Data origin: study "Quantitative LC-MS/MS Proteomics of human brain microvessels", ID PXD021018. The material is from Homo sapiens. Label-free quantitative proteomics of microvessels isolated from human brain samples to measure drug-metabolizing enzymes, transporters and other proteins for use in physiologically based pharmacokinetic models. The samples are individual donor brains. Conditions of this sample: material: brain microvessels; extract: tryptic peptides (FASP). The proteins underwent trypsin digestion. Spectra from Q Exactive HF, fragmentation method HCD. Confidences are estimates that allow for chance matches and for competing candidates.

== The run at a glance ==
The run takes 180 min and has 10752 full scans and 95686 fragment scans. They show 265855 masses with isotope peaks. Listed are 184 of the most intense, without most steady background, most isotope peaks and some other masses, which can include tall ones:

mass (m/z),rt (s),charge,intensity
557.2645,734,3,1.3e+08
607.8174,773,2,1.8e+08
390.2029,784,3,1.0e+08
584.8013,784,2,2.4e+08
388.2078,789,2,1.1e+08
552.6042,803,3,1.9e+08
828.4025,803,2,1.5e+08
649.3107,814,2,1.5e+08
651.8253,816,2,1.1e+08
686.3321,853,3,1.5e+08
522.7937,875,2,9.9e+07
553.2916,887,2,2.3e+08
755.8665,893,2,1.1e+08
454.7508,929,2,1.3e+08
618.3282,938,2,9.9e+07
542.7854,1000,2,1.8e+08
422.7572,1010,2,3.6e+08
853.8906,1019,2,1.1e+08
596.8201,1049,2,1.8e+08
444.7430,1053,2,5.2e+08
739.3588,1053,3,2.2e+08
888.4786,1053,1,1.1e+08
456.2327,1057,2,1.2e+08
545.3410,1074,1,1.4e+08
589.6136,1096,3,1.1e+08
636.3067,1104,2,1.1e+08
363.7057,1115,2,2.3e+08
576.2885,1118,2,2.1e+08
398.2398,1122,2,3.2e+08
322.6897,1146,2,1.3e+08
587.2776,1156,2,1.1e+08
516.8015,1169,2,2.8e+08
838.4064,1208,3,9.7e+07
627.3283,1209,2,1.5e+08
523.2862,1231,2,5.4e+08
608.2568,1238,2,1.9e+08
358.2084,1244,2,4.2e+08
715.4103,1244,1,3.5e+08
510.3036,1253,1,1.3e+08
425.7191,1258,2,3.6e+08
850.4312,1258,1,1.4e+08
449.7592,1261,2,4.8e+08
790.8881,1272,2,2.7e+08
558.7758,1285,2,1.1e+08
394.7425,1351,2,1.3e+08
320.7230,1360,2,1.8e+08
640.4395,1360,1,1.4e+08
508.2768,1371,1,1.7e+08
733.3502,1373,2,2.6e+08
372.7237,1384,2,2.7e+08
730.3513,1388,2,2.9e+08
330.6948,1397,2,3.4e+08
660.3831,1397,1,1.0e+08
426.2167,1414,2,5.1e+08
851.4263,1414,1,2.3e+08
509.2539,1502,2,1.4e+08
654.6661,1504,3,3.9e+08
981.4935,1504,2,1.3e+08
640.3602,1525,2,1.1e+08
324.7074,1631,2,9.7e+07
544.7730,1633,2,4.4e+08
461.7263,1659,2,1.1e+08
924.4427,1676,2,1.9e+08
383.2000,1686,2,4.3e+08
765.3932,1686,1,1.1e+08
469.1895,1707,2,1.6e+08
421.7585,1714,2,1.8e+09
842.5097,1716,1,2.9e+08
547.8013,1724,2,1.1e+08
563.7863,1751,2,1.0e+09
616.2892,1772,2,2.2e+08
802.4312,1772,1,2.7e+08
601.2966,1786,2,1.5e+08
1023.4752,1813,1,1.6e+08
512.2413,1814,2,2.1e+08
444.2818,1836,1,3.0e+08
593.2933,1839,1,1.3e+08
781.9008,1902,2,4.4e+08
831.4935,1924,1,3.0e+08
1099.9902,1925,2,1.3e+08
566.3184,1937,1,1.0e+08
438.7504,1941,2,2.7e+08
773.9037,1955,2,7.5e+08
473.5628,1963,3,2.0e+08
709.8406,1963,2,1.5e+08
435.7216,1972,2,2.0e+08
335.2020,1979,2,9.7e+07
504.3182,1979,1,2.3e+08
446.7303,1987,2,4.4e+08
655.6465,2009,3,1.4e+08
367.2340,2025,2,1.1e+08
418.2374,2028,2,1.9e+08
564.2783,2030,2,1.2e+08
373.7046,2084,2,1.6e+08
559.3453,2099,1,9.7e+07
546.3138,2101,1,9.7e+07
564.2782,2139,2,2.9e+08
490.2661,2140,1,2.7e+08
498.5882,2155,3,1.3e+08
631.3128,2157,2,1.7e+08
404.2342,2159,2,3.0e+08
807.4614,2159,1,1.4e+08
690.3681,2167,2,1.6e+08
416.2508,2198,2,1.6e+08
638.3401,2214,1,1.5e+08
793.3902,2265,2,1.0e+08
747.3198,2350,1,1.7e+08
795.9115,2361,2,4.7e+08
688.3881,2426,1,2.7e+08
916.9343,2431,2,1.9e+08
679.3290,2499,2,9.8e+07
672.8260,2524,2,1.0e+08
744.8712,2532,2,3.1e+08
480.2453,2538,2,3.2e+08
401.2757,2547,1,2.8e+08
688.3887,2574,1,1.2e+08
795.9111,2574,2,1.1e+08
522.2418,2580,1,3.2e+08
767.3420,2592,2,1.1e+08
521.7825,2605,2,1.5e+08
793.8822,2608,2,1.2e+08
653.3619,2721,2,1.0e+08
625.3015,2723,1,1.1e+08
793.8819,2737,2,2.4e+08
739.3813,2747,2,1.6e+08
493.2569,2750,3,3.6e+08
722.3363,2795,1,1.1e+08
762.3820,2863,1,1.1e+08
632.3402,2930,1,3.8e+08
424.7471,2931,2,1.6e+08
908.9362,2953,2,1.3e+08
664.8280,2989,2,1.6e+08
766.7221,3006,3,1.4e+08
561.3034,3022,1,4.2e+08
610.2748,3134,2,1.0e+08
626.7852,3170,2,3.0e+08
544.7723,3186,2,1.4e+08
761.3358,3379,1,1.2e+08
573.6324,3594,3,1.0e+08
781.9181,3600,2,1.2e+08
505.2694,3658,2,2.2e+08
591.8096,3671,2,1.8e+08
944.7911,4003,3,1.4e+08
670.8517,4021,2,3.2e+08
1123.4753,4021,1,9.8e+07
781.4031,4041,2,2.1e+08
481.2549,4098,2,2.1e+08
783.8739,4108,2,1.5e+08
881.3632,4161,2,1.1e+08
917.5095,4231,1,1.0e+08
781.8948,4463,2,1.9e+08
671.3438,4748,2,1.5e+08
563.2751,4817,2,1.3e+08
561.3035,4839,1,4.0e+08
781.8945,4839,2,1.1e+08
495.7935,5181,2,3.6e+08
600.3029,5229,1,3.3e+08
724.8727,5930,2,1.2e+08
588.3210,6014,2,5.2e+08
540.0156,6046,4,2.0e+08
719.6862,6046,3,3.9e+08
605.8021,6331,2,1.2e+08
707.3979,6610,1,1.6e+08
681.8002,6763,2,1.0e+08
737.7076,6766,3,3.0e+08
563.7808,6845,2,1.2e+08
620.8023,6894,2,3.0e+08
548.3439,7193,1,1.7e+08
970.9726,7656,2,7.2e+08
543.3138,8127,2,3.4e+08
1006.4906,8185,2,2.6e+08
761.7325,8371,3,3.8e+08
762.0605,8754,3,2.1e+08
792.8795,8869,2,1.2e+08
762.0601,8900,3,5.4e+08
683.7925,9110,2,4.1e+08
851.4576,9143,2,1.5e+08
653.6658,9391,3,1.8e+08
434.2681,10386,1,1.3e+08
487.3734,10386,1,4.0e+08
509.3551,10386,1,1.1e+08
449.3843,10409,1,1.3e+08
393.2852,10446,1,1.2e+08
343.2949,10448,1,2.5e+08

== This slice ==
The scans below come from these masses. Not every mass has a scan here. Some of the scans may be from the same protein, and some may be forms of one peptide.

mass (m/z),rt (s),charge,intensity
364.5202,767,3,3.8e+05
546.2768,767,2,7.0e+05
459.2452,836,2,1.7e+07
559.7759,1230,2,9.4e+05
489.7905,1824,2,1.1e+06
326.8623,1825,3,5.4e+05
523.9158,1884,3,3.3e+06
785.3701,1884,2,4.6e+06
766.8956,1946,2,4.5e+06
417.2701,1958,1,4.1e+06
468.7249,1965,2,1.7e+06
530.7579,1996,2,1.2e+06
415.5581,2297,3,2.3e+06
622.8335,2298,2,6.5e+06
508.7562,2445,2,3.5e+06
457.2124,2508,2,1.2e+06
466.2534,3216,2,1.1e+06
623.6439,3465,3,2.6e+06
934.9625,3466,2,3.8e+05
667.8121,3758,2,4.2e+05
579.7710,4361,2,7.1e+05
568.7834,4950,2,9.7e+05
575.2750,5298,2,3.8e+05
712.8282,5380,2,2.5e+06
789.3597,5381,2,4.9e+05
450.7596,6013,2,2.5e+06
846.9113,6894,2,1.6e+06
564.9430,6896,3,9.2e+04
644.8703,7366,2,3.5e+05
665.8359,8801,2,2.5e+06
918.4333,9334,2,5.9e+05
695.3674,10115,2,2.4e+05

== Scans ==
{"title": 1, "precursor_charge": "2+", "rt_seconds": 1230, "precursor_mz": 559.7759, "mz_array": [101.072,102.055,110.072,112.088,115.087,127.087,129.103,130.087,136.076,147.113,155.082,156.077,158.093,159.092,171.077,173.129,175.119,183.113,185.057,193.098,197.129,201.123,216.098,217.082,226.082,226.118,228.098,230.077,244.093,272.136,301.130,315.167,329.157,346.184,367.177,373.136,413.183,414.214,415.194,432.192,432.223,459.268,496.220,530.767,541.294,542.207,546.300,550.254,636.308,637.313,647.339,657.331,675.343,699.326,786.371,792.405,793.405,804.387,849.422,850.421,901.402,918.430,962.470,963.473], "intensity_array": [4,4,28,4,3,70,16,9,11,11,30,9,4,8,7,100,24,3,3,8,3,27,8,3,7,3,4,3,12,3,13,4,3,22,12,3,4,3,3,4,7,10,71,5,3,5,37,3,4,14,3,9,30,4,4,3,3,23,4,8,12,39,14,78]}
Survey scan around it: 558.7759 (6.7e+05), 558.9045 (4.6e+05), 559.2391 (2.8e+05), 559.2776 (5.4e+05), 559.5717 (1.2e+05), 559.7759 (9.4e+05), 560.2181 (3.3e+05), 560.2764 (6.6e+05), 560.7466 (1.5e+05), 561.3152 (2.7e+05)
Best match: LSNEEEKNR
Certainty: 0.99
Source protein: Cyclin-G-associated kinase (GAK, O14976)
Peak labels: E immonium = 102.055 | R-NH3 immonium = 112.088 | y1-NH3 = 158.093 | a2 = 173.129 | y1 = 175.119 | b2-H2O = 183.113 | b2 = 201.123 | y2-NH3 = 272.136 | b3 = 315.167 | internal NEE = 373.136 | y4 = 546.300 | y5-H2O = 657.331 | y5 = 675.343 | y6-H2O = 786.371 | y6 = 804.387 | y7-NH3 = 901.402 | y7 = 918.430

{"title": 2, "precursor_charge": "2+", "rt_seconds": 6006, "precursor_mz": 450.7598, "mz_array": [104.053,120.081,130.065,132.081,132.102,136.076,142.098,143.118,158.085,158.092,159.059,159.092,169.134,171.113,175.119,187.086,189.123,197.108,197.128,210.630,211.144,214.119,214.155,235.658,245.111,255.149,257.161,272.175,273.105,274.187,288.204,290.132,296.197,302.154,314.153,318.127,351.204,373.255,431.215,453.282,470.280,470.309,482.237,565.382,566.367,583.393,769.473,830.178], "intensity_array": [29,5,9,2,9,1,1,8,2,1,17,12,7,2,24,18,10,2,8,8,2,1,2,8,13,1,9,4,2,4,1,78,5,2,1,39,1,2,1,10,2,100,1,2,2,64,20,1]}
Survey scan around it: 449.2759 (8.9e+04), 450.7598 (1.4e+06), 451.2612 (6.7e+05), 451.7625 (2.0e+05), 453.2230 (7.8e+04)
Best match: MWLPVVR
Certainty: 0.99
Source protein: Phosphoglycerate mutase 1 (PGAM1, P18669) (or a close relative)
Peak labels: M immonium = 104.053 | y1-NH3 = 158.092 | W immonium = 159.092 | internal PV-CO = 169.134 | y1 = 175.119 | internal PV = 197.128 | internal LP = 211.144 | y4++ = 235.658 | y2-NH3 = 257.161 | y2 = 274.187 | a2 = 290.132 | internal PVV = 296.197 | b2 = 318.127 | y3 = 373.255 | b3 = 431.215 | y4-NH3 = 453.282 | y4 = 470.309 | y5-NH3 = 566.367 | y5 = 583.393 | y6 = 769.473

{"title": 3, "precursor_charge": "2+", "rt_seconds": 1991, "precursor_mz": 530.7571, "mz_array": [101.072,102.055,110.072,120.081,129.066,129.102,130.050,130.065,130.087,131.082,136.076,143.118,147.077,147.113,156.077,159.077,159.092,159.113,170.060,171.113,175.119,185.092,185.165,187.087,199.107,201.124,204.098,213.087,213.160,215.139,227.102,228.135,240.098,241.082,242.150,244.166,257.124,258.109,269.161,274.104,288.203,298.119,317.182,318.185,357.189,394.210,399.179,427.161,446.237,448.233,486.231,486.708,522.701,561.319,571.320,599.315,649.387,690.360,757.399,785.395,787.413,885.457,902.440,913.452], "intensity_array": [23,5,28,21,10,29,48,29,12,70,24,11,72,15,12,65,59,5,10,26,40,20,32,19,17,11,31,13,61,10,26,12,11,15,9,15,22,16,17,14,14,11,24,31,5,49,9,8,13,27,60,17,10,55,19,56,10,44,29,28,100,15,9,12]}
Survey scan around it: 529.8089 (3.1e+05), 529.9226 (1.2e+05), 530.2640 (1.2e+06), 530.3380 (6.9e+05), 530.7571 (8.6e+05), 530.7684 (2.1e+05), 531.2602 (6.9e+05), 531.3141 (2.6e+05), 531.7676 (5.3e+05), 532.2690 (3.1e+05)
Best match: SADPELC(+57.02)IR
Certainty: 0.99
Source protein: Inverted formin-2 (INF2, Q27J81)
Peak labels: E immonium = 102.055 | a2 = 131.082 | b2 = 159.077 | y1 = 175.119 | b3 = 274.104 | y2 = 288.203 | y6++ = 394.210 | y3 = 448.233 | y4 = 561.319 | y5 = 690.360 | y6 = 787.413 | y7 = 902.440

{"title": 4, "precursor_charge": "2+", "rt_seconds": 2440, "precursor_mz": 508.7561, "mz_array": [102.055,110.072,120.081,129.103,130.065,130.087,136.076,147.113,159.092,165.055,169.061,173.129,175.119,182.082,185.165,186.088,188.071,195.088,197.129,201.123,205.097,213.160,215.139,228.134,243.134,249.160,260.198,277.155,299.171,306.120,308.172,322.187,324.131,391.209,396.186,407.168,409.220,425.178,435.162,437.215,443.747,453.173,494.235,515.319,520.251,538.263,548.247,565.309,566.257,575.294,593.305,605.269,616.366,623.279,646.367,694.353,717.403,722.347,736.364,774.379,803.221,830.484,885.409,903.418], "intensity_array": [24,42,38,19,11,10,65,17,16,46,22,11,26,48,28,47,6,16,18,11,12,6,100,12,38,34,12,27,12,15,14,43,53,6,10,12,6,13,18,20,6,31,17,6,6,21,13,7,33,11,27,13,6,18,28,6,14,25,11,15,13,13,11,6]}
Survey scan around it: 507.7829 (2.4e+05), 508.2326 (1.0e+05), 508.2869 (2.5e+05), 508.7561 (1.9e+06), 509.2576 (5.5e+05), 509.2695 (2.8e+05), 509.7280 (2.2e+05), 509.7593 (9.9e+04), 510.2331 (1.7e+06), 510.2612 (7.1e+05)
Best match: IEEGHIGVY
Certainty: 0.99
Source protein: Erlin-2 (ERLIN2, O94905)
Peak labels: E immonium = 102.055 | H immonium = 110.072 | Y immonium = 136.076 | y1 = 182.082 | a2 = 215.139 | b2 = 243.134 | internal EGH-H2O = 306.120 | internal GHI = 308.172 | internal EGH = 324.131 | internal EGHI = 437.215 | internal EEGH = 453.173 | a5 = 538.263 | b5-H2O = 548.247 | b5 = 566.257 | b7 = 736.364 | y7 = 774.379 | y8-H2O = 885.409 | y8 = 903.418

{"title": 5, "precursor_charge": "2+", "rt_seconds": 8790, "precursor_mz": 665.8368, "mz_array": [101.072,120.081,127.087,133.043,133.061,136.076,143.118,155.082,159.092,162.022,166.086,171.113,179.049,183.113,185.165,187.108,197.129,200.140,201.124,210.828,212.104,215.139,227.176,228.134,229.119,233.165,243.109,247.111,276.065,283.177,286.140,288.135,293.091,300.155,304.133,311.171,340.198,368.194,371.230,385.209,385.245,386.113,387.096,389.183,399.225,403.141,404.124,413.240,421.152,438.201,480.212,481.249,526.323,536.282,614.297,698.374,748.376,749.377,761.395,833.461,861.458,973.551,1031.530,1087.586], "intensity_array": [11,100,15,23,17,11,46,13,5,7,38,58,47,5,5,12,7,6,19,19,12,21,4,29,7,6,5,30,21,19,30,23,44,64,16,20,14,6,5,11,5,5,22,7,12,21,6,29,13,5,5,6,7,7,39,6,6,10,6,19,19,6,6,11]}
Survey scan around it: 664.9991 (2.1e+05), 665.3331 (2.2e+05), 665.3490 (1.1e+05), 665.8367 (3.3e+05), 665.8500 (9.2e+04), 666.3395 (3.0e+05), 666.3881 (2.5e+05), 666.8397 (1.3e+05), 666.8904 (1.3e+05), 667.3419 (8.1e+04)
Best match: AVELLGDIVQNC(+57.02)
Certainty: 0.99
Source protein: Cytochrome b-c1 complex subunit 1, mitochondrial (UQCRC1, P31930)
Peak labels: Q immonium = 101.072 | C(cam) immonium = 133.043 | a2 = 143.118 | b2 = 171.113 | y1 = 179.049 | y2-NH3 = 276.065 | internal LGD = 286.140 | y2 = 293.091 | b3 = 300.155 | internal GDIV = 385.209 | a4 = 385.245 | internal LLGD = 399.225 | y3-H2O = 403.141 | y3-NH3 = 404.124 | b4 = 413.240 | y3 = 421.152 | b5 = 526.323 | b7 = 698.374 | y9 = 1031.530

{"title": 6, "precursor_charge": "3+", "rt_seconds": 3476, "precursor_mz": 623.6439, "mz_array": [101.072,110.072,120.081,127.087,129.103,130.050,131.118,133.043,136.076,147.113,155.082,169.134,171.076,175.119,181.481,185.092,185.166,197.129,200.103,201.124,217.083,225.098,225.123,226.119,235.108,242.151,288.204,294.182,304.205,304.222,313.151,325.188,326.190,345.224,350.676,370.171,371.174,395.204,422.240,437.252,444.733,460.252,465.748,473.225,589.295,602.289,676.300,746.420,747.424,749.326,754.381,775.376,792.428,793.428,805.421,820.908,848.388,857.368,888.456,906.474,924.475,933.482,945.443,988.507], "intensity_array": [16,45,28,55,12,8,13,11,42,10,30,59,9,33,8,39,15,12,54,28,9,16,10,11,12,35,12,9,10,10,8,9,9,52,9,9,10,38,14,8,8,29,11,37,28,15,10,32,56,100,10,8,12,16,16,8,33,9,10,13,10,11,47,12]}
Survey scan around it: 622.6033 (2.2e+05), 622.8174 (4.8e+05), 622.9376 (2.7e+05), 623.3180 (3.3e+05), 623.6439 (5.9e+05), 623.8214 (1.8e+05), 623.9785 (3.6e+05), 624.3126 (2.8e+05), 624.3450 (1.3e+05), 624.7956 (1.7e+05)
Best match: LVSHLDGTTPVC(+57.02)EDIGR
Certainty: 0.99
Source protein: Cytochrome b-c1 complex subunit 1, mitochondrial (UQCRC1, P31930)
Peak labels: H immonium = 110.072 | C(cam) immonium = 133.043 | y1 = 175.119 | a2 = 185.166 | y3 = 345.224 | b4 = 437.252 | y4 = 460.252 | y8++ = 473.225 | y5 = 589.295 | y6 = 749.326 | b8-H2O = 805.421 | y7 = 848.388 | b9-H2O = 906.474 | b9 = 924.475 | y8 = 945.443

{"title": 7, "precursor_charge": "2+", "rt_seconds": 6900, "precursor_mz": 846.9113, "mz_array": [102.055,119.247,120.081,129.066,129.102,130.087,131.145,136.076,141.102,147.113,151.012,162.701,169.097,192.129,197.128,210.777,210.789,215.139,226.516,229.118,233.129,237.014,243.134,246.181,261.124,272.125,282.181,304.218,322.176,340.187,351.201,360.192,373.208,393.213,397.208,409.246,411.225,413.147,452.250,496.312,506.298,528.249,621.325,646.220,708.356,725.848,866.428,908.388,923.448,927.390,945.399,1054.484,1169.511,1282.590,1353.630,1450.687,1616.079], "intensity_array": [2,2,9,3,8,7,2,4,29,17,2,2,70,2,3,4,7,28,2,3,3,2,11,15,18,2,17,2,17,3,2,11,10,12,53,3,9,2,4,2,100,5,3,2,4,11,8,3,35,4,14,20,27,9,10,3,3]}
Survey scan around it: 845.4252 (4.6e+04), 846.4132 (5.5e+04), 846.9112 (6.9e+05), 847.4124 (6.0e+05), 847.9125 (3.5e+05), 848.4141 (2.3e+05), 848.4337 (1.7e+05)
Best match: ELPALDMGGTSDPYVK
Certainty: 0.99
Source protein: Synaptotagmin-1 (SYT1, P21579) (or a close relative)
Peak labels: a1 = 102.055 | y1-H2O = 129.102 | y1-NH3 = 130.087 | Y immonium = 136.076 | internal PA-CO = 141.102 | y1 = 147.113 | internal PA = 169.097 | a2 = 215.139 | internal LD = 229.118 | internal PY-CO = 233.129 | b2 = 243.134 | y2 = 246.181 | internal PY = 261.124 | internal LPA = 282.181 | b3-H2O = 322.176 | b3 = 340.187 | internal PYV = 360.192 | b4-H2O = 393.213 | internal PALD = 397.208 | y3 = 409.246 | b4 = 411.225 | y4 = 506.298 | internal PALDM = 528.249 | y5 = 621.325 | y6 = 708.356 | y14++ = 725.848 | y8 = 866.428 | y9 = 923.448 | y10 = 1054.484 | y11 = 1169.511 | y12 = 1282.590 | y13 = 1353.630 | y14 = 1450.687

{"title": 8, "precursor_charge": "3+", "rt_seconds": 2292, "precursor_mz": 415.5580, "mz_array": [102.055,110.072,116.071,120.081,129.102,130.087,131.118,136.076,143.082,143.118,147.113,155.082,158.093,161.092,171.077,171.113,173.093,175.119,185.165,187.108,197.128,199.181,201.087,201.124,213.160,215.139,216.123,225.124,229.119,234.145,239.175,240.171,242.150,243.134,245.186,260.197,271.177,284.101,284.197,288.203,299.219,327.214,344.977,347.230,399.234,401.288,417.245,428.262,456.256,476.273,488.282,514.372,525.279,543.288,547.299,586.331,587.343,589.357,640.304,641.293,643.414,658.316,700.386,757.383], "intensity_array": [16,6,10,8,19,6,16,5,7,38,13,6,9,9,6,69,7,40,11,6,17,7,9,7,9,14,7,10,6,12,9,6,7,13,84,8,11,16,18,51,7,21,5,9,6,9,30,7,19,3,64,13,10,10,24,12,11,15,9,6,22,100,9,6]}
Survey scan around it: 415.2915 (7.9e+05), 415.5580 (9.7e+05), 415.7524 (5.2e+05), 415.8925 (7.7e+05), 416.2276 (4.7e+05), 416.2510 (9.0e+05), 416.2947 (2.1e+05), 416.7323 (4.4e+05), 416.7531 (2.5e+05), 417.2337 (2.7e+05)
Best match: RGLESDVAELR
Certainty: 0.99
Source protein: Lamin-B2 (LMNB2, Q03252)
Peak labels: E immonium = 102.055 | y1-NH3 = 158.093 | y1 = 175.119 | y2-NH3 = 271.177 | y2 = 288.203 | a3 = 299.219 | b3 = 327.214 | y3-H2O = 399.234 | y3 = 417.245 | a4 = 428.262 | b4 = 456.256 | y4 = 488.282 | b5-H2O = 525.279 | b5 = 543.288 | b6-H2O = 640.304 | b6-NH3 = 641.293 | b6 = 658.316 | b7 = 757.383

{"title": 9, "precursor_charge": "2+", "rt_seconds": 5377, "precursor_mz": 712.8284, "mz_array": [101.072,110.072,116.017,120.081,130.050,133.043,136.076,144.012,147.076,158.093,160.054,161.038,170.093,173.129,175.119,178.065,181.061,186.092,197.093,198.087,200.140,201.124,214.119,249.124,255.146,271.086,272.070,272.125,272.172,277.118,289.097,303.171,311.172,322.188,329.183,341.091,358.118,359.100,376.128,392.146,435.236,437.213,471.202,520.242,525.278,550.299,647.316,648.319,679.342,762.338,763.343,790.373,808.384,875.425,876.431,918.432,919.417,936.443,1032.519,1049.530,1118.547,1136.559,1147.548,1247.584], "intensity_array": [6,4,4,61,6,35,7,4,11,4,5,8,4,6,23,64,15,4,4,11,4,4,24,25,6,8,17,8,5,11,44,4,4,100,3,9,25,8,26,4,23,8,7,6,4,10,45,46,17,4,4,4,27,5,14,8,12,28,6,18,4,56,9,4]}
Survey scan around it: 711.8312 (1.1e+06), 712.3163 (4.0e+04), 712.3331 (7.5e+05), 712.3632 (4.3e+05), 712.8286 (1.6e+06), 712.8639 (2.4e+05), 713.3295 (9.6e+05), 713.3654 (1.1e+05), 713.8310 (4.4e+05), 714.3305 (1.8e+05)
Best match: C(+57.02)QSLQEELDFR
Certainty: 0.99
Source protein: Lamin-B2 (LMNB2, Q03252)
Peak labels: Q immonium = 101.072 | F immonium = 120.081 | a1 = 133.043 | y1-NH3 = 158.093 | internal SL-CO = 173.129 | y1 = 175.119 | internal SL = 201.124 | b2-H2O = 271.086 | b2-NH3 = 272.070 | b2 = 289.097 | internal QSL-H2O = 311.172 | y2 = 322.188 | internal QSL = 329.183 | b3-H2O = 358.118 | b3-NH3 = 359.100 | b3 = 376.128 | y3 = 437.213 | b4-H2O = 471.202 | y4 = 550.299 | y5 = 679.342 | y6-H2O = 790.373 | y6 = 808.384 | y7-H2O = 918.432 | y7-NH3 = 919.417 | y7 = 936.443 | y8 = 1049.530 | y9-H2O = 1118.547 | y9 = 1136.559 | y10-NH3 = 1247.584
Apparently also in the isolation window: FEDGVLDPDYPR [z=2] - y2 = 272.172 | b2 = 277.118 | b3 = 392.146 | y3 = 435.236 | y5 = 647.316 | y6 = 762.338 | y7 = 875.425

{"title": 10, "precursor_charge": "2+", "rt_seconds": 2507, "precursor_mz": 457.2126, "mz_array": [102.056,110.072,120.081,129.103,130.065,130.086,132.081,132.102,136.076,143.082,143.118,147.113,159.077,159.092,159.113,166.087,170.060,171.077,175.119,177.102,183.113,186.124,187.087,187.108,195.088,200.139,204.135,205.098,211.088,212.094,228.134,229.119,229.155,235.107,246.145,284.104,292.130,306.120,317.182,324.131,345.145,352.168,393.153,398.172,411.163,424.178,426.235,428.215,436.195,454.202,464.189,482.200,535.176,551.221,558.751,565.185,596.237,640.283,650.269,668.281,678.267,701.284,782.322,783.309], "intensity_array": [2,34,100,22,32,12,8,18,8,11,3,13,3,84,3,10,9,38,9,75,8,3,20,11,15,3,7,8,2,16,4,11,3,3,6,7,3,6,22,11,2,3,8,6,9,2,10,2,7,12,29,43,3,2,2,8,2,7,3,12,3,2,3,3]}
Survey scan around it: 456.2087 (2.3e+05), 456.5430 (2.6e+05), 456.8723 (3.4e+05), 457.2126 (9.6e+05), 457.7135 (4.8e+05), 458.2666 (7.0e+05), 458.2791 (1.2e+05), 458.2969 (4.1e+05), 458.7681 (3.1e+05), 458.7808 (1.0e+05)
Best match: HGESAWNL
Certainty: 0.99
Source protein: Phosphoglycerate mutase 1 (PGAM1, P18669)
Peak labels: E immonium = 102.056 | H immonium = 110.072 | y1 = 132.102 | W immonium = 159.092 | b2 = 195.088 | y2-H2O = 228.134 | y2-NH3 = 229.119 | y2 = 246.145 | b3-H2O = 306.120 | b3 = 324.131 | b4-H2O = 393.153 | b4 = 411.163 | a5 = 454.202 | b5-H2O = 464.189 | b5 = 482.200 | a6 = 640.283 | b6-H2O = 650.269 | b6 = 668.281 | b7 = 782.322

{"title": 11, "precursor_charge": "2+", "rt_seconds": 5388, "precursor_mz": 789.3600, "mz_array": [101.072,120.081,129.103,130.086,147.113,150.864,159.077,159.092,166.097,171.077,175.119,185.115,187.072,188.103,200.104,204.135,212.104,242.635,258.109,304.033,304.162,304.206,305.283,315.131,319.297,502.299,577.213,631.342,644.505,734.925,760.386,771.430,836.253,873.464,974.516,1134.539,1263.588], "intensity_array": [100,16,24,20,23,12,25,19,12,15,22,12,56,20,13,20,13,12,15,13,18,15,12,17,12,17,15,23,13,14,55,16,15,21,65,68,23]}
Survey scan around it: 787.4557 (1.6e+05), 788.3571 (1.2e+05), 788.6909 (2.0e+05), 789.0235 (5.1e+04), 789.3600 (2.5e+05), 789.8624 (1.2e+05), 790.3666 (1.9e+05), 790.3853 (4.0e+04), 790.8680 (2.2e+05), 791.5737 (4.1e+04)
Best match: DAQEC(+57.02)TLEEVVER
Certainty: 0.99
Source protein: Inverted formin-2 (INF2, Q27J81)
Peak labels: Q immonium = 101.072 | a2 = 159.077 | y1 = 175.119 | b2 = 187.072 | internal AQ = 200.104 | internal QE = 258.109 | y2 = 304.162 | b3 = 315.131 | y4 = 502.299 | y5 = 631.342 | y6 = 760.386 | y7 = 873.464 | y8 = 974.516 | y9 = 1134.539 | y10 = 1263.588

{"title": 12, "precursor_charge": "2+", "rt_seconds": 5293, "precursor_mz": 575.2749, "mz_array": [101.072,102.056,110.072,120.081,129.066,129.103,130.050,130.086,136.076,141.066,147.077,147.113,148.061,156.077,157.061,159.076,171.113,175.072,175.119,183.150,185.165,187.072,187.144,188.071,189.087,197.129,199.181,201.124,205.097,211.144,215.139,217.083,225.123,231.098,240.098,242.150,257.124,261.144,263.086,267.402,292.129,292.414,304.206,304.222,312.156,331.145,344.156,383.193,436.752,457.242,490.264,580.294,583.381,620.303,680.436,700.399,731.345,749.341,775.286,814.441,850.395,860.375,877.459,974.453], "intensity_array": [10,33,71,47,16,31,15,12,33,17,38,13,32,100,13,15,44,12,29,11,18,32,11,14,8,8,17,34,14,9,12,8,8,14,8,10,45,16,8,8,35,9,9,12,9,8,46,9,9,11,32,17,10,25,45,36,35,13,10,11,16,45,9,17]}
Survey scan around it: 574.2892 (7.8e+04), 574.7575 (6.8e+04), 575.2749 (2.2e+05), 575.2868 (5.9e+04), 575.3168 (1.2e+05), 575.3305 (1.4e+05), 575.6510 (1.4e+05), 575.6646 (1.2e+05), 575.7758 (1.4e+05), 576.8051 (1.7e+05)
Best match: ADLTEYLSTH
Certainty: 0.99
Source protein: Cytochrome b-c1 complex subunit 1, mitochondrial (UQCRC1, P31930)
Peak labels: E immonium = 102.056 | H immonium = 110.072 | Y immonium = 136.076 | y1 = 156.077 | a2 = 159.076 | b2 = 187.072 | y2 = 257.124 | y3 = 344.156 | b4-H2O = 383.193 | y4 = 457.242 | y5 = 620.303 | y6 = 749.341 | y7 = 850.395

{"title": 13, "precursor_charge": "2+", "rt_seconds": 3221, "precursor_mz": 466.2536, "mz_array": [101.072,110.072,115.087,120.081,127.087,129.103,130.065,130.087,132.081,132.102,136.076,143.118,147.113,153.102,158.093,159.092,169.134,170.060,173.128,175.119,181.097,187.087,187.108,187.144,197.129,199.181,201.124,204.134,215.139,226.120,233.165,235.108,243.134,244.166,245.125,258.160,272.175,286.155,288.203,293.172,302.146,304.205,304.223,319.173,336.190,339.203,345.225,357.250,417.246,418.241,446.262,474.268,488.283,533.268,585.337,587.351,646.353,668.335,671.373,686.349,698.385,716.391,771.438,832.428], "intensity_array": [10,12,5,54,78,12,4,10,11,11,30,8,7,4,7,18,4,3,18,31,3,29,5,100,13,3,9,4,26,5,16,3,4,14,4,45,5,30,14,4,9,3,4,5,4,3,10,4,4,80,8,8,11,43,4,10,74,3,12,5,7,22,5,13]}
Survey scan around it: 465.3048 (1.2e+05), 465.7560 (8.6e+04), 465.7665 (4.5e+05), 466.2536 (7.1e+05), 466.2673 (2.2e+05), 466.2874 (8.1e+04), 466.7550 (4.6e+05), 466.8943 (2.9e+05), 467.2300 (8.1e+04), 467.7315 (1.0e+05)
Best match: VWIDVGSR
Certainty: 0.99
Source protein: Cytochrome b-c1 complex subunit 1, mitochondrial (UQCRC1, P31930)
Peak labels: y1-NH3 = 158.093 | W immonium = 159.092 | y1 = 175.119 | y2-NH3 = 245.125 | a2 = 258.160 | b2 = 286.155 | y3-NH3 = 302.146 | y3 = 319.173 | y4 = 418.241 | y5 = 533.268 | y6 = 646.353 | y7 = 832.428

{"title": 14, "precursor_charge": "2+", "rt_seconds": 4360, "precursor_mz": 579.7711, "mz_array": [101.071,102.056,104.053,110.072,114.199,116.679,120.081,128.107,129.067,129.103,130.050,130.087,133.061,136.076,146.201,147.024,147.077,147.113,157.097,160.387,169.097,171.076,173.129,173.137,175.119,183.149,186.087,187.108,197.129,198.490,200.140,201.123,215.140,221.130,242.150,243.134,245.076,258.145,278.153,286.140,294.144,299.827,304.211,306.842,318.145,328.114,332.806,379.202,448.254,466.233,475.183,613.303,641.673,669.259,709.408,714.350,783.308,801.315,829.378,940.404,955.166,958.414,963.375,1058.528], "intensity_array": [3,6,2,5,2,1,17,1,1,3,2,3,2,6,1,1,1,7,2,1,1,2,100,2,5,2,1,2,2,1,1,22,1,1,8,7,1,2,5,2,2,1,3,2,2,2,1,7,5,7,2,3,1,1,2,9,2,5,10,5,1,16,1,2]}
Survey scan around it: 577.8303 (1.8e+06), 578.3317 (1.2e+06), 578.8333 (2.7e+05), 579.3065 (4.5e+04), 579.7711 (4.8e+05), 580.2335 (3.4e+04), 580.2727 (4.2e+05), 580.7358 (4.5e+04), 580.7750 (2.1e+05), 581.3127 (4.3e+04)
Best match: SLEDTFSTMK
Certainty: 0.99
Source protein: Inverted formin-2 (INF2, Q27J81)
Peak labels: E immonium = 102.056 | M immonium = 104.053 | F immonium = 120.081 | y1-H2O = 129.103 | y1-NH3 = 130.087 | y1 = 147.113 | a2 = 173.129 | b2 = 201.123 | internal LE-CO = 215.140 | internal LE = 243.134 | internal ED = 245.076 | y2 = 278.153 | y3 = 379.202 | y4 = 466.233 | y5 = 613.303 | y6 = 714.350 | y7 = 829.378 | y8-H2O = 940.404 | y8 = 958.414

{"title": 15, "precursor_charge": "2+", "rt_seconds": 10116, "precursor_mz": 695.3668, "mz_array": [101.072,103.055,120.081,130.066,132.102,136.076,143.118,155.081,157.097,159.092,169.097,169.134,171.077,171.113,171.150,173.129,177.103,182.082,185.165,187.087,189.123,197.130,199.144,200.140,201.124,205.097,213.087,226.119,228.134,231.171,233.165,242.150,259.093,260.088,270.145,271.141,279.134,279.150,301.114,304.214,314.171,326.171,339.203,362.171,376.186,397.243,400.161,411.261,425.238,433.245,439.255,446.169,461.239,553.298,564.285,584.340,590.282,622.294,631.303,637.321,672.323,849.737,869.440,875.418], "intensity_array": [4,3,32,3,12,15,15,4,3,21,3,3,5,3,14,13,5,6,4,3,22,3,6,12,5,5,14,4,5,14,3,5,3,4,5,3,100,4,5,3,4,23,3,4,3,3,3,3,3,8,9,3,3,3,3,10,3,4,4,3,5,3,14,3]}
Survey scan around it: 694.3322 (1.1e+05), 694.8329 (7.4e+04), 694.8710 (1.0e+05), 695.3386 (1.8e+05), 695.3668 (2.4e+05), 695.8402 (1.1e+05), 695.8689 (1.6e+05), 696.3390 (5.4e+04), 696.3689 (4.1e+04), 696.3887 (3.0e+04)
Best match: VVDFIDEGVNIGL
Certainty: 0.85
Source protein: Serine hydroxymethyltransferase, mitochondrial (SHMT2, P34897)
Peak labels: F immonium = 120.081 | y1 = 132.102 | y2-H2O = 171.113 | a2 = 171.150 | y2 = 189.123 | b2 = 199.144 | b3 = 314.171 | a4 = 433.245 | b4 = 461.239 | b8 = 875.418

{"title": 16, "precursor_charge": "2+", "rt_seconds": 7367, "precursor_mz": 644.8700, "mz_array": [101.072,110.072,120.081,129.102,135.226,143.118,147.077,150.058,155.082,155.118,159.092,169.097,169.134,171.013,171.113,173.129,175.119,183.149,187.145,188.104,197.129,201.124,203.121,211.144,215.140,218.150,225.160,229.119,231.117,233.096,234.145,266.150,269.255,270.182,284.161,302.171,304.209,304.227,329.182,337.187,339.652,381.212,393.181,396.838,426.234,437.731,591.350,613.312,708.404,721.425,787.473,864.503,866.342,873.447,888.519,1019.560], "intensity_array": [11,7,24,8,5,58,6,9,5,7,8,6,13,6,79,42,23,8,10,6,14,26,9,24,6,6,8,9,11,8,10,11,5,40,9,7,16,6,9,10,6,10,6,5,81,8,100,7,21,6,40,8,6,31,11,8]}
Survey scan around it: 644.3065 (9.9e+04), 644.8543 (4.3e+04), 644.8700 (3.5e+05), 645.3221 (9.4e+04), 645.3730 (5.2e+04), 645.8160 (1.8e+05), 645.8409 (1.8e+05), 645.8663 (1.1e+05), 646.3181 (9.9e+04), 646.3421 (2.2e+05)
Best match: AVVMTPVPLFSK
Certainty: 0.99
Source protein: Cyclin-G-associated kinase (GAK, O14976)
Peak labels: F immonium = 120.081 | y1-H2O = 129.102 | a2 = 143.118 | internal PV-CO = 169.134 | b2 = 171.113 | internal PL-CO = 183.149 | internal PV = 197.129 | internal VM-CO = 203.121 | internal PL = 211.144 | internal VM = 231.117 | internal MT = 233.096 | y2 = 234.145 | b3 = 270.182 | y3 = 381.212 | y5 = 591.350 | y7 = 787.473 | y8 = 888.519 | y9 = 1019.560

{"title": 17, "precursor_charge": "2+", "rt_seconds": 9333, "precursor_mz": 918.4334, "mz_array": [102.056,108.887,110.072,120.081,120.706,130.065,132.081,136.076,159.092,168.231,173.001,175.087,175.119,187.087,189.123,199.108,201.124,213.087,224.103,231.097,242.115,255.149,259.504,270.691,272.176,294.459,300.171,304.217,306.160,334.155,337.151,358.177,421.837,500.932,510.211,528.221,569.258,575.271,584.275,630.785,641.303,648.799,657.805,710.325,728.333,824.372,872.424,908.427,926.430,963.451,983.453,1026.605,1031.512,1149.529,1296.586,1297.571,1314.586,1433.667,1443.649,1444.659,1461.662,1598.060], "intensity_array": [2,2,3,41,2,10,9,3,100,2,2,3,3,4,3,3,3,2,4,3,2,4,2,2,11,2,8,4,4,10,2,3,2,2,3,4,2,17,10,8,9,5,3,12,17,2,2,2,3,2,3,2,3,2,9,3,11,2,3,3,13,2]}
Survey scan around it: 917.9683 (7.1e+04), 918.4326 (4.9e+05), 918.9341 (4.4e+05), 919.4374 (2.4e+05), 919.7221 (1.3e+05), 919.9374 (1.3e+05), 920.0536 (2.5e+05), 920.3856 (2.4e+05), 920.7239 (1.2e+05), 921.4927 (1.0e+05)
Best match: EGFGHLSPTGTTEFWLG
Certainty: 0.99
Source protein: Fibrinogen gamma chain (FGG, P02679)
Peak labels: a1 = 102.056 | H immonium = 110.072 | F immonium = 120.081 | W immonium = 159.092 | y2 = 189.123 | internal PT = 199.108 | internal LS = 201.124 | internal TE-H2O = 213.087 | internal TE = 231.097 | internal WL-CO = 272.176 | internal WL = 300.171 | internal FW-CO = 306.160 | internal FW = 334.155 | b5-H2O = 510.211 | b5 = 528.221 | b12-H2O++ = 584.275 | b6 = 641.303 | b13-H2O++ = 648.799 | b13++ = 657.805 | b7-H2O = 710.325 | b7 = 728.333 | b15++ = 824.372 | b9-H2O = 908.427 | b9 = 926.430 | b10 = 983.453 | b13-H2O = 1296.586 | b13 = 1314.586 | a14 = 1433.667 | b14-H2O = 1443.649 | b14-H2O 13C = 1444.659 | b14 = 1461.662

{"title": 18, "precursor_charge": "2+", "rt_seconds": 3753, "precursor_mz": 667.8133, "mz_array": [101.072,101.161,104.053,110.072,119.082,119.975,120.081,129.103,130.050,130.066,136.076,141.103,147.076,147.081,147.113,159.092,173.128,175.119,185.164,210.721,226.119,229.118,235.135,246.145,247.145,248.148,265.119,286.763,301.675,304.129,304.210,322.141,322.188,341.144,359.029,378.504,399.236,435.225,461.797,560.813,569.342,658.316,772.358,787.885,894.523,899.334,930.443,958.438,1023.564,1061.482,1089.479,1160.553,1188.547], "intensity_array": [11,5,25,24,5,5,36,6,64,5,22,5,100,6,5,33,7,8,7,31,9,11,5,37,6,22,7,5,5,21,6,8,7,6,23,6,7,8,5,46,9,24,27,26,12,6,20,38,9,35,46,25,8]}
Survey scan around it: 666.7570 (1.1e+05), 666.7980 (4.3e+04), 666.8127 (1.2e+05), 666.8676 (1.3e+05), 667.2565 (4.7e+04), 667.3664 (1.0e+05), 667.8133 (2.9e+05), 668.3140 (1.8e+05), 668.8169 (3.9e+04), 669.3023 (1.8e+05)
Best match: RLEGSDGGWMVQ
Certainty: 0.99
Source protein: Inverted formin-2 (INF2, Q27J81)
Peak labels: Q immonium = 101.072 | M immonium = 104.053 | y1-NH3 = 130.050 | y1 = 147.076 | W immonium = 159.092 | y2-NH3 = 229.118 | y2 = 246.145 | b3 = 399.236 | b6 = 658.316 | b8 = 772.358 | a9 = 930.443 | b9 = 958.438 | a10 = 1061.482 | b10 = 1089.479 | a11 = 1160.553 | b11 = 1188.547

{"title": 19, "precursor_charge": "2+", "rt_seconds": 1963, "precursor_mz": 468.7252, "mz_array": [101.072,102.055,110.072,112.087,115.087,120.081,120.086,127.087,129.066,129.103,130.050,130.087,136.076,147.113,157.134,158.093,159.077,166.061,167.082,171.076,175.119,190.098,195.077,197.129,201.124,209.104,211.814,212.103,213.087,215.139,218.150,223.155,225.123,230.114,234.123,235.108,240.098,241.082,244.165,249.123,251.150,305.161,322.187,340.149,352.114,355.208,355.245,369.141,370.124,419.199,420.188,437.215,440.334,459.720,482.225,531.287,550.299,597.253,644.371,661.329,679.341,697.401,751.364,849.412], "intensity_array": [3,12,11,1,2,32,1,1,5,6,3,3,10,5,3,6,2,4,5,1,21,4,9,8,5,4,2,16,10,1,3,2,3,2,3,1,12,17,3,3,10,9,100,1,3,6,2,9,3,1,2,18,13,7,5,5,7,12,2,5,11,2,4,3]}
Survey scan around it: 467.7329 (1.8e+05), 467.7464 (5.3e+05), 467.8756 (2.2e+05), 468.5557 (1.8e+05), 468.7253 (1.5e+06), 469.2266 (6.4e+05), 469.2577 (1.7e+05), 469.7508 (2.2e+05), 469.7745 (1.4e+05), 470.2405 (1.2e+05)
Against scan 9, this peptide measures about 488.21 Da lighter. Shared peaks include scan 9's y1, y2, y3, y4 and y5.
Best match: QEELDFR
Certainty: 0.99
Source protein: Lamin-B2 (LMNB2, Q03252)
Peak labels: a1 = 101.072 | E immonium = 102.055 | R-NH3 immonium = 112.087 | F immonium = 120.081 | y1-NH3 = 158.093 | y1 = 175.119 | a2 = 230.114 | b2-H2O = 240.098 | b2-NH3 = 241.082 | y2-NH3 = 305.161 | y2 = 322.187 | b3-H2O = 369.141 | b3-NH3 = 370.124 | y3-NH3 = 420.188 | y3 = 437.215 | precursor-H2O++ = 459.720 | b4-H2O = 482.225 | y4 = 550.299 | b5-H2O = 597.253 | y5-H2O = 661.329 | y5 = 679.341

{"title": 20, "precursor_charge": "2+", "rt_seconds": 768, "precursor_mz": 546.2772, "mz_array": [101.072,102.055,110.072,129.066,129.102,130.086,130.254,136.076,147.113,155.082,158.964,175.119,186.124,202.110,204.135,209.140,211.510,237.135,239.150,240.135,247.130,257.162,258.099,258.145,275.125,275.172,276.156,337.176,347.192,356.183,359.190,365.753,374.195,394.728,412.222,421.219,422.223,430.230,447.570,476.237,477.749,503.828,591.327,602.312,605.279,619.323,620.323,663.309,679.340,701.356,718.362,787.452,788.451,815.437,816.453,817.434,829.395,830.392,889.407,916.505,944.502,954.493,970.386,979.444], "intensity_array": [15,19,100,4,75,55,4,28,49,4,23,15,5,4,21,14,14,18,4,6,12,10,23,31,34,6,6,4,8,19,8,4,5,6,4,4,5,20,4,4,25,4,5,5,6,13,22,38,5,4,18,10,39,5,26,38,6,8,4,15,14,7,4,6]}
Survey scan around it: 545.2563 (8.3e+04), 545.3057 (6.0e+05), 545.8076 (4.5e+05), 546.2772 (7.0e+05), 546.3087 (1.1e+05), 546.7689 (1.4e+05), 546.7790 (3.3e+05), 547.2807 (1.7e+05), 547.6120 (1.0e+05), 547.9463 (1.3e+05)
Best match: HHVLEEAEK
Certainty: 0.99
Source protein: Inverted formin-2 (INF2, Q27J81)
Peak labels: E immonium = 102.055 | H immonium = 110.072 | y1-H2O = 129.102 | y1-NH3 = 130.086 | y1 = 147.113 | internal HV-CO = 209.140 | internal HV = 237.135 | a2 = 247.130 | y2-H2O = 258.145 | b2 = 275.125 | y2 = 276.156 | y3 = 347.192 | b3-H2O = 356.183 | b3 = 374.195 | y4 = 476.237 | y8++ = 477.749 | y5 = 605.279 | y6 = 718.362 | y7 = 817.434 | y8 = 954.493

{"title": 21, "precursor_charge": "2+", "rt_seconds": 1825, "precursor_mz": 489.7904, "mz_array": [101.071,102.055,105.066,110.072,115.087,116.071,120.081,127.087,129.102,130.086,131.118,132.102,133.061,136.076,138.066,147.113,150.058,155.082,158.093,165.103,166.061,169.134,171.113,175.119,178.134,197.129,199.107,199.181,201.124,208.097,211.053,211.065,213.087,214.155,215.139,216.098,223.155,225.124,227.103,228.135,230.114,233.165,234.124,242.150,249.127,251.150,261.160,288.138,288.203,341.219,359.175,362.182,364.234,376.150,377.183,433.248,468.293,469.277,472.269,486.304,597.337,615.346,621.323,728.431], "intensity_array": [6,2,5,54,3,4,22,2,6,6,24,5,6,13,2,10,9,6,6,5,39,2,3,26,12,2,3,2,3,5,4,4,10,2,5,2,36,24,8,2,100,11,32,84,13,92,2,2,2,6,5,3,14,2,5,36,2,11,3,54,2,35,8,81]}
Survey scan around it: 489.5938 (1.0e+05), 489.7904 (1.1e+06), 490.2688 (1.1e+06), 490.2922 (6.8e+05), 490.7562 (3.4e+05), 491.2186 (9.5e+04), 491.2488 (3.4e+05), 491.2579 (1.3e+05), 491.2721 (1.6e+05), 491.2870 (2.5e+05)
Best match: LHLEPTLR
Certainty: 0.99
Source protein: Inverted formin-2 (INF2, Q27J81)
Peak labels: E immonium = 102.055 | H immonium = 110.072 | y1-NH3 = 158.093 | internal PT-CO = 171.113 | y1 = 175.119 | internal TL-H2O = 197.129 | internal PT = 199.107 | internal TL = 215.139 | a2 = 223.155 | internal EP = 227.103 | b2 = 251.150 | y2 = 288.203 | b3 = 364.234 | y7++ = 433.248 | y4-H2O = 468.293 | y4-NH3 = 469.277 | y4 = 486.304 | y5-H2O = 597.337 | y5 = 615.346 | y6 = 728.431

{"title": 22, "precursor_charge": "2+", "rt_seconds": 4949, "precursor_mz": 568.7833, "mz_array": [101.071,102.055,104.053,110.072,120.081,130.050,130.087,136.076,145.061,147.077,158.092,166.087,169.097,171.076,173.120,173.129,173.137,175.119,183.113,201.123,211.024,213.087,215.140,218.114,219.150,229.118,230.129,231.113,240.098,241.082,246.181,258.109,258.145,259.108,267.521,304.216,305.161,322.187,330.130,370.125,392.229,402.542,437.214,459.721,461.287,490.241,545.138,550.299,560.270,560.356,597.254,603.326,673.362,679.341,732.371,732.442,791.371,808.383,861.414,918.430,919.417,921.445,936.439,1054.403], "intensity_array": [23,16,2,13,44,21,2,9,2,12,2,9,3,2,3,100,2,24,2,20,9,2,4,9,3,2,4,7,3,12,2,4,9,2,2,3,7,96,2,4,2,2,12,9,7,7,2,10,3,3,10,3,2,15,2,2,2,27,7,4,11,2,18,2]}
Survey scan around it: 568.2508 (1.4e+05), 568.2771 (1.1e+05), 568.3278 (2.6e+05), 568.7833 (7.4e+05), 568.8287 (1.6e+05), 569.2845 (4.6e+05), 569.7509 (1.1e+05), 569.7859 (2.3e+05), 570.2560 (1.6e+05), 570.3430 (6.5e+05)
Compared with scan 19, the neutral mass is about 200.12 Da heavier. Recurring here: that scan's y1, y2, y3, y4 and y5.
Best match: SLQEELDFR
Certainty: 0.99
Source protein: Lamin-B2 (LMNB2, Q03252)
Peak labels: Q immonium = 101.071 | E immonium = 102.055 | F immonium = 120.081 | y1-NH3 = 158.092 | a2 = 173.129 | y1 = 175.119 | b2-H2O = 183.113 | b2 = 201.123 | internal LD = 229.118 | internal QE-H2O = 240.098 | internal QE = 258.109 | y2-NH3 = 305.161 | y2 = 322.187 | y3 = 437.214 | y7-H2O++ = 459.721 | y4 = 550.299 | precursor-NH3++ = 560.270 | y5 = 679.341 | y6 = 808.383 | y7-H2O = 918.430 | y7-NH3 = 919.417 | y7 = 936.439

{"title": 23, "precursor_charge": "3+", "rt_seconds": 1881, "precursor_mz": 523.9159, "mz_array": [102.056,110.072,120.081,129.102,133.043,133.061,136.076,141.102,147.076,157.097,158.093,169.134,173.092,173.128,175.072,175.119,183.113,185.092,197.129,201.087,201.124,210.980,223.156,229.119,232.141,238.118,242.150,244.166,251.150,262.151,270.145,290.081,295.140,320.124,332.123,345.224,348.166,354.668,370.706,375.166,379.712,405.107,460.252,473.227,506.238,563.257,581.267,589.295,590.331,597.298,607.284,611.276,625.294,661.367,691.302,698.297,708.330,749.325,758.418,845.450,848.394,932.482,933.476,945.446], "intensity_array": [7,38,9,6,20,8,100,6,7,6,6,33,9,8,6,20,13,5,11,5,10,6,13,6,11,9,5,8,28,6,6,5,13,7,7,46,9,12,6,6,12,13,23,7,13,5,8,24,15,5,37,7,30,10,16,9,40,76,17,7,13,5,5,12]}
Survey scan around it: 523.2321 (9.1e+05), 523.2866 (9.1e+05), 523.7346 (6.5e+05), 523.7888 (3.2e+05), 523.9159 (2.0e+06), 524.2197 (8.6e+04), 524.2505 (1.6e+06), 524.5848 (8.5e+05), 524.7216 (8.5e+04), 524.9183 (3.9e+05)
Against scan 6, this peptide measures about 299.18 Da lighter. The peaks in common include that scan's y1, y3, y4, y5, y6, y7, y8 and y8++. Shifted by that mass: that scan's b9 to 625.294 (b6 here).
Best match: HLDGTTPVC(+57.02)EDIGR
Certainty: 0.99
Source protein: Cytochrome b-c1 complex subunit 1, mitochondrial (UQCRC1, P31930)
Peak labels: E immonium = 102.056 | H immonium = 110.072 | C(cam) immonium = 133.043 | y1-NH3 = 158.093 | internal PV-CO = 169.134 | y1 = 175.119 | internal PV = 197.129 | internal LD-CO = 201.124 | a2 = 223.156 | internal LD = 229.119 | y2 = 232.141 | b2 = 251.150 | internal C(+57.02)E = 290.081 | y3 = 345.224 | b3-H2O = 348.166 | y6++ = 375.166 | internal C(+57.02)ED = 405.107 | y4 = 460.252 | y8++ = 473.227 | b5-H2O = 506.238 | y5 = 589.295 | a6 = 597.298 | b6-H2O = 607.284 | b6 = 625.294 | y13-NH3++ = 708.330 | y6 = 749.325 | y7 = 848.394 | y8 = 945.446

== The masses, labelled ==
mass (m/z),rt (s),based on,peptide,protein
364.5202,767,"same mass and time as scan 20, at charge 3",HHVLEEAEK,INF2
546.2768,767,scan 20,HHVLEEAEK,INF2
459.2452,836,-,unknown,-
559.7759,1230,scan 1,LSNEEEKNR,GAK
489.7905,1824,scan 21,LHLEPTLR,INF2
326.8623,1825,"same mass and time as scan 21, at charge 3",LHLEPTLR,INF2
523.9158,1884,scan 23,HLDGTTPVC(+57.02)EDIGR,UQCRC1
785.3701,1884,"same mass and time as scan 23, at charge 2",HLDGTTPVC(+57.02)EDIGR,UQCRC1
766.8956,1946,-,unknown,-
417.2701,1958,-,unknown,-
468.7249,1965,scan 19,QEELDFR,LMNB2
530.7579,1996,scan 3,SADPELC(+57.02)IR,INF2
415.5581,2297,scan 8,RGLESDVAELR,LMNB2
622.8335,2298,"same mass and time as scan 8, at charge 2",RGLESDVAELR,LMNB2
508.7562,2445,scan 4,IEEGHIGVY,ERLIN2
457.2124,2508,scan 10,HGESAWNL,PGAM1
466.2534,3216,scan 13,VWIDVGSR,UQCRC1
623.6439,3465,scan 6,LVSHLDGTTPVC(+57.02)EDIGR,UQCRC1
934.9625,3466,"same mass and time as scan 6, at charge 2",LVSHLDGTTPVC(+57.02)EDIGR,UQCRC1
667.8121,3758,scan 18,RLEGSDGGWMVQ,INF2
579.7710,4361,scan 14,SLEDTFSTMK,INF2
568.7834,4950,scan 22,SLQEELDFR,LMNB2
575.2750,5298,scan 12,ADLTEYLSTH,UQCRC1
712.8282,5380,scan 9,C(+57.02)QSLQEELDFR,LMNB2
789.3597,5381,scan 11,DAQEC(+57.02)TLEEVVER,INF2
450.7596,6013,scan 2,MWLPVVR,PGAM1 (or a close relative)
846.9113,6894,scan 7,ELPALDMGGTSDPYVK,SYT1 (or a close relative)
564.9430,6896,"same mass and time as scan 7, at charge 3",ELPALDMGGTSDPYVK,SYT1 (or a close relative)
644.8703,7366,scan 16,AVVMTPVPLFSK,GAK
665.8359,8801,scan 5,AVELLGDIVQNC(+57.02),UQCRC1
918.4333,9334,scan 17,EGFGHLSPTGTTEFWLG,FGG
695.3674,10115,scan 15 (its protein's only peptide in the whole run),VVDFIDEGVNIGL,SHMT2 (rests on one peptide)

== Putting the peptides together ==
- Scans 1 and 16: 2 peptides of Cyclin-G-associated kinase (GAK, O14976). These scans cover residues 72-80 and 579-590 of its 1311 residues.
- Scans 2 and 10: 2 peptides of Phosphoglycerate mutase 1 (PGAM1, P18669). These scans cover residues 11-18 and 77-83 of its 254 residues. 1 of the peptides could also come from a close relative.
- Scans 3, 11, 14, 18, 20 and 21: 6 peptides of Inverted formin-2 (INF2, Q27J81). These scans cover residues 32-40, 56-67, 299-306, 328-340, 802-810 and 905-914 of its 1249 residues.
- Scans 5, 6, 12, 13 and 23: 5 peptides of Cytochrome b-c1 complex subunit 1, mitochondrial (UQCRC1, P31930). These scans cover residues 73-80, 143-154, 214-223 and 399-415 of its 480 residues.
- Scans 8, 9, 19 and 22: 4 peptides of Lamin-B2 (LMNB2, Q03252). These scans cover residues 171-181 and 212-222 of its 620 residues.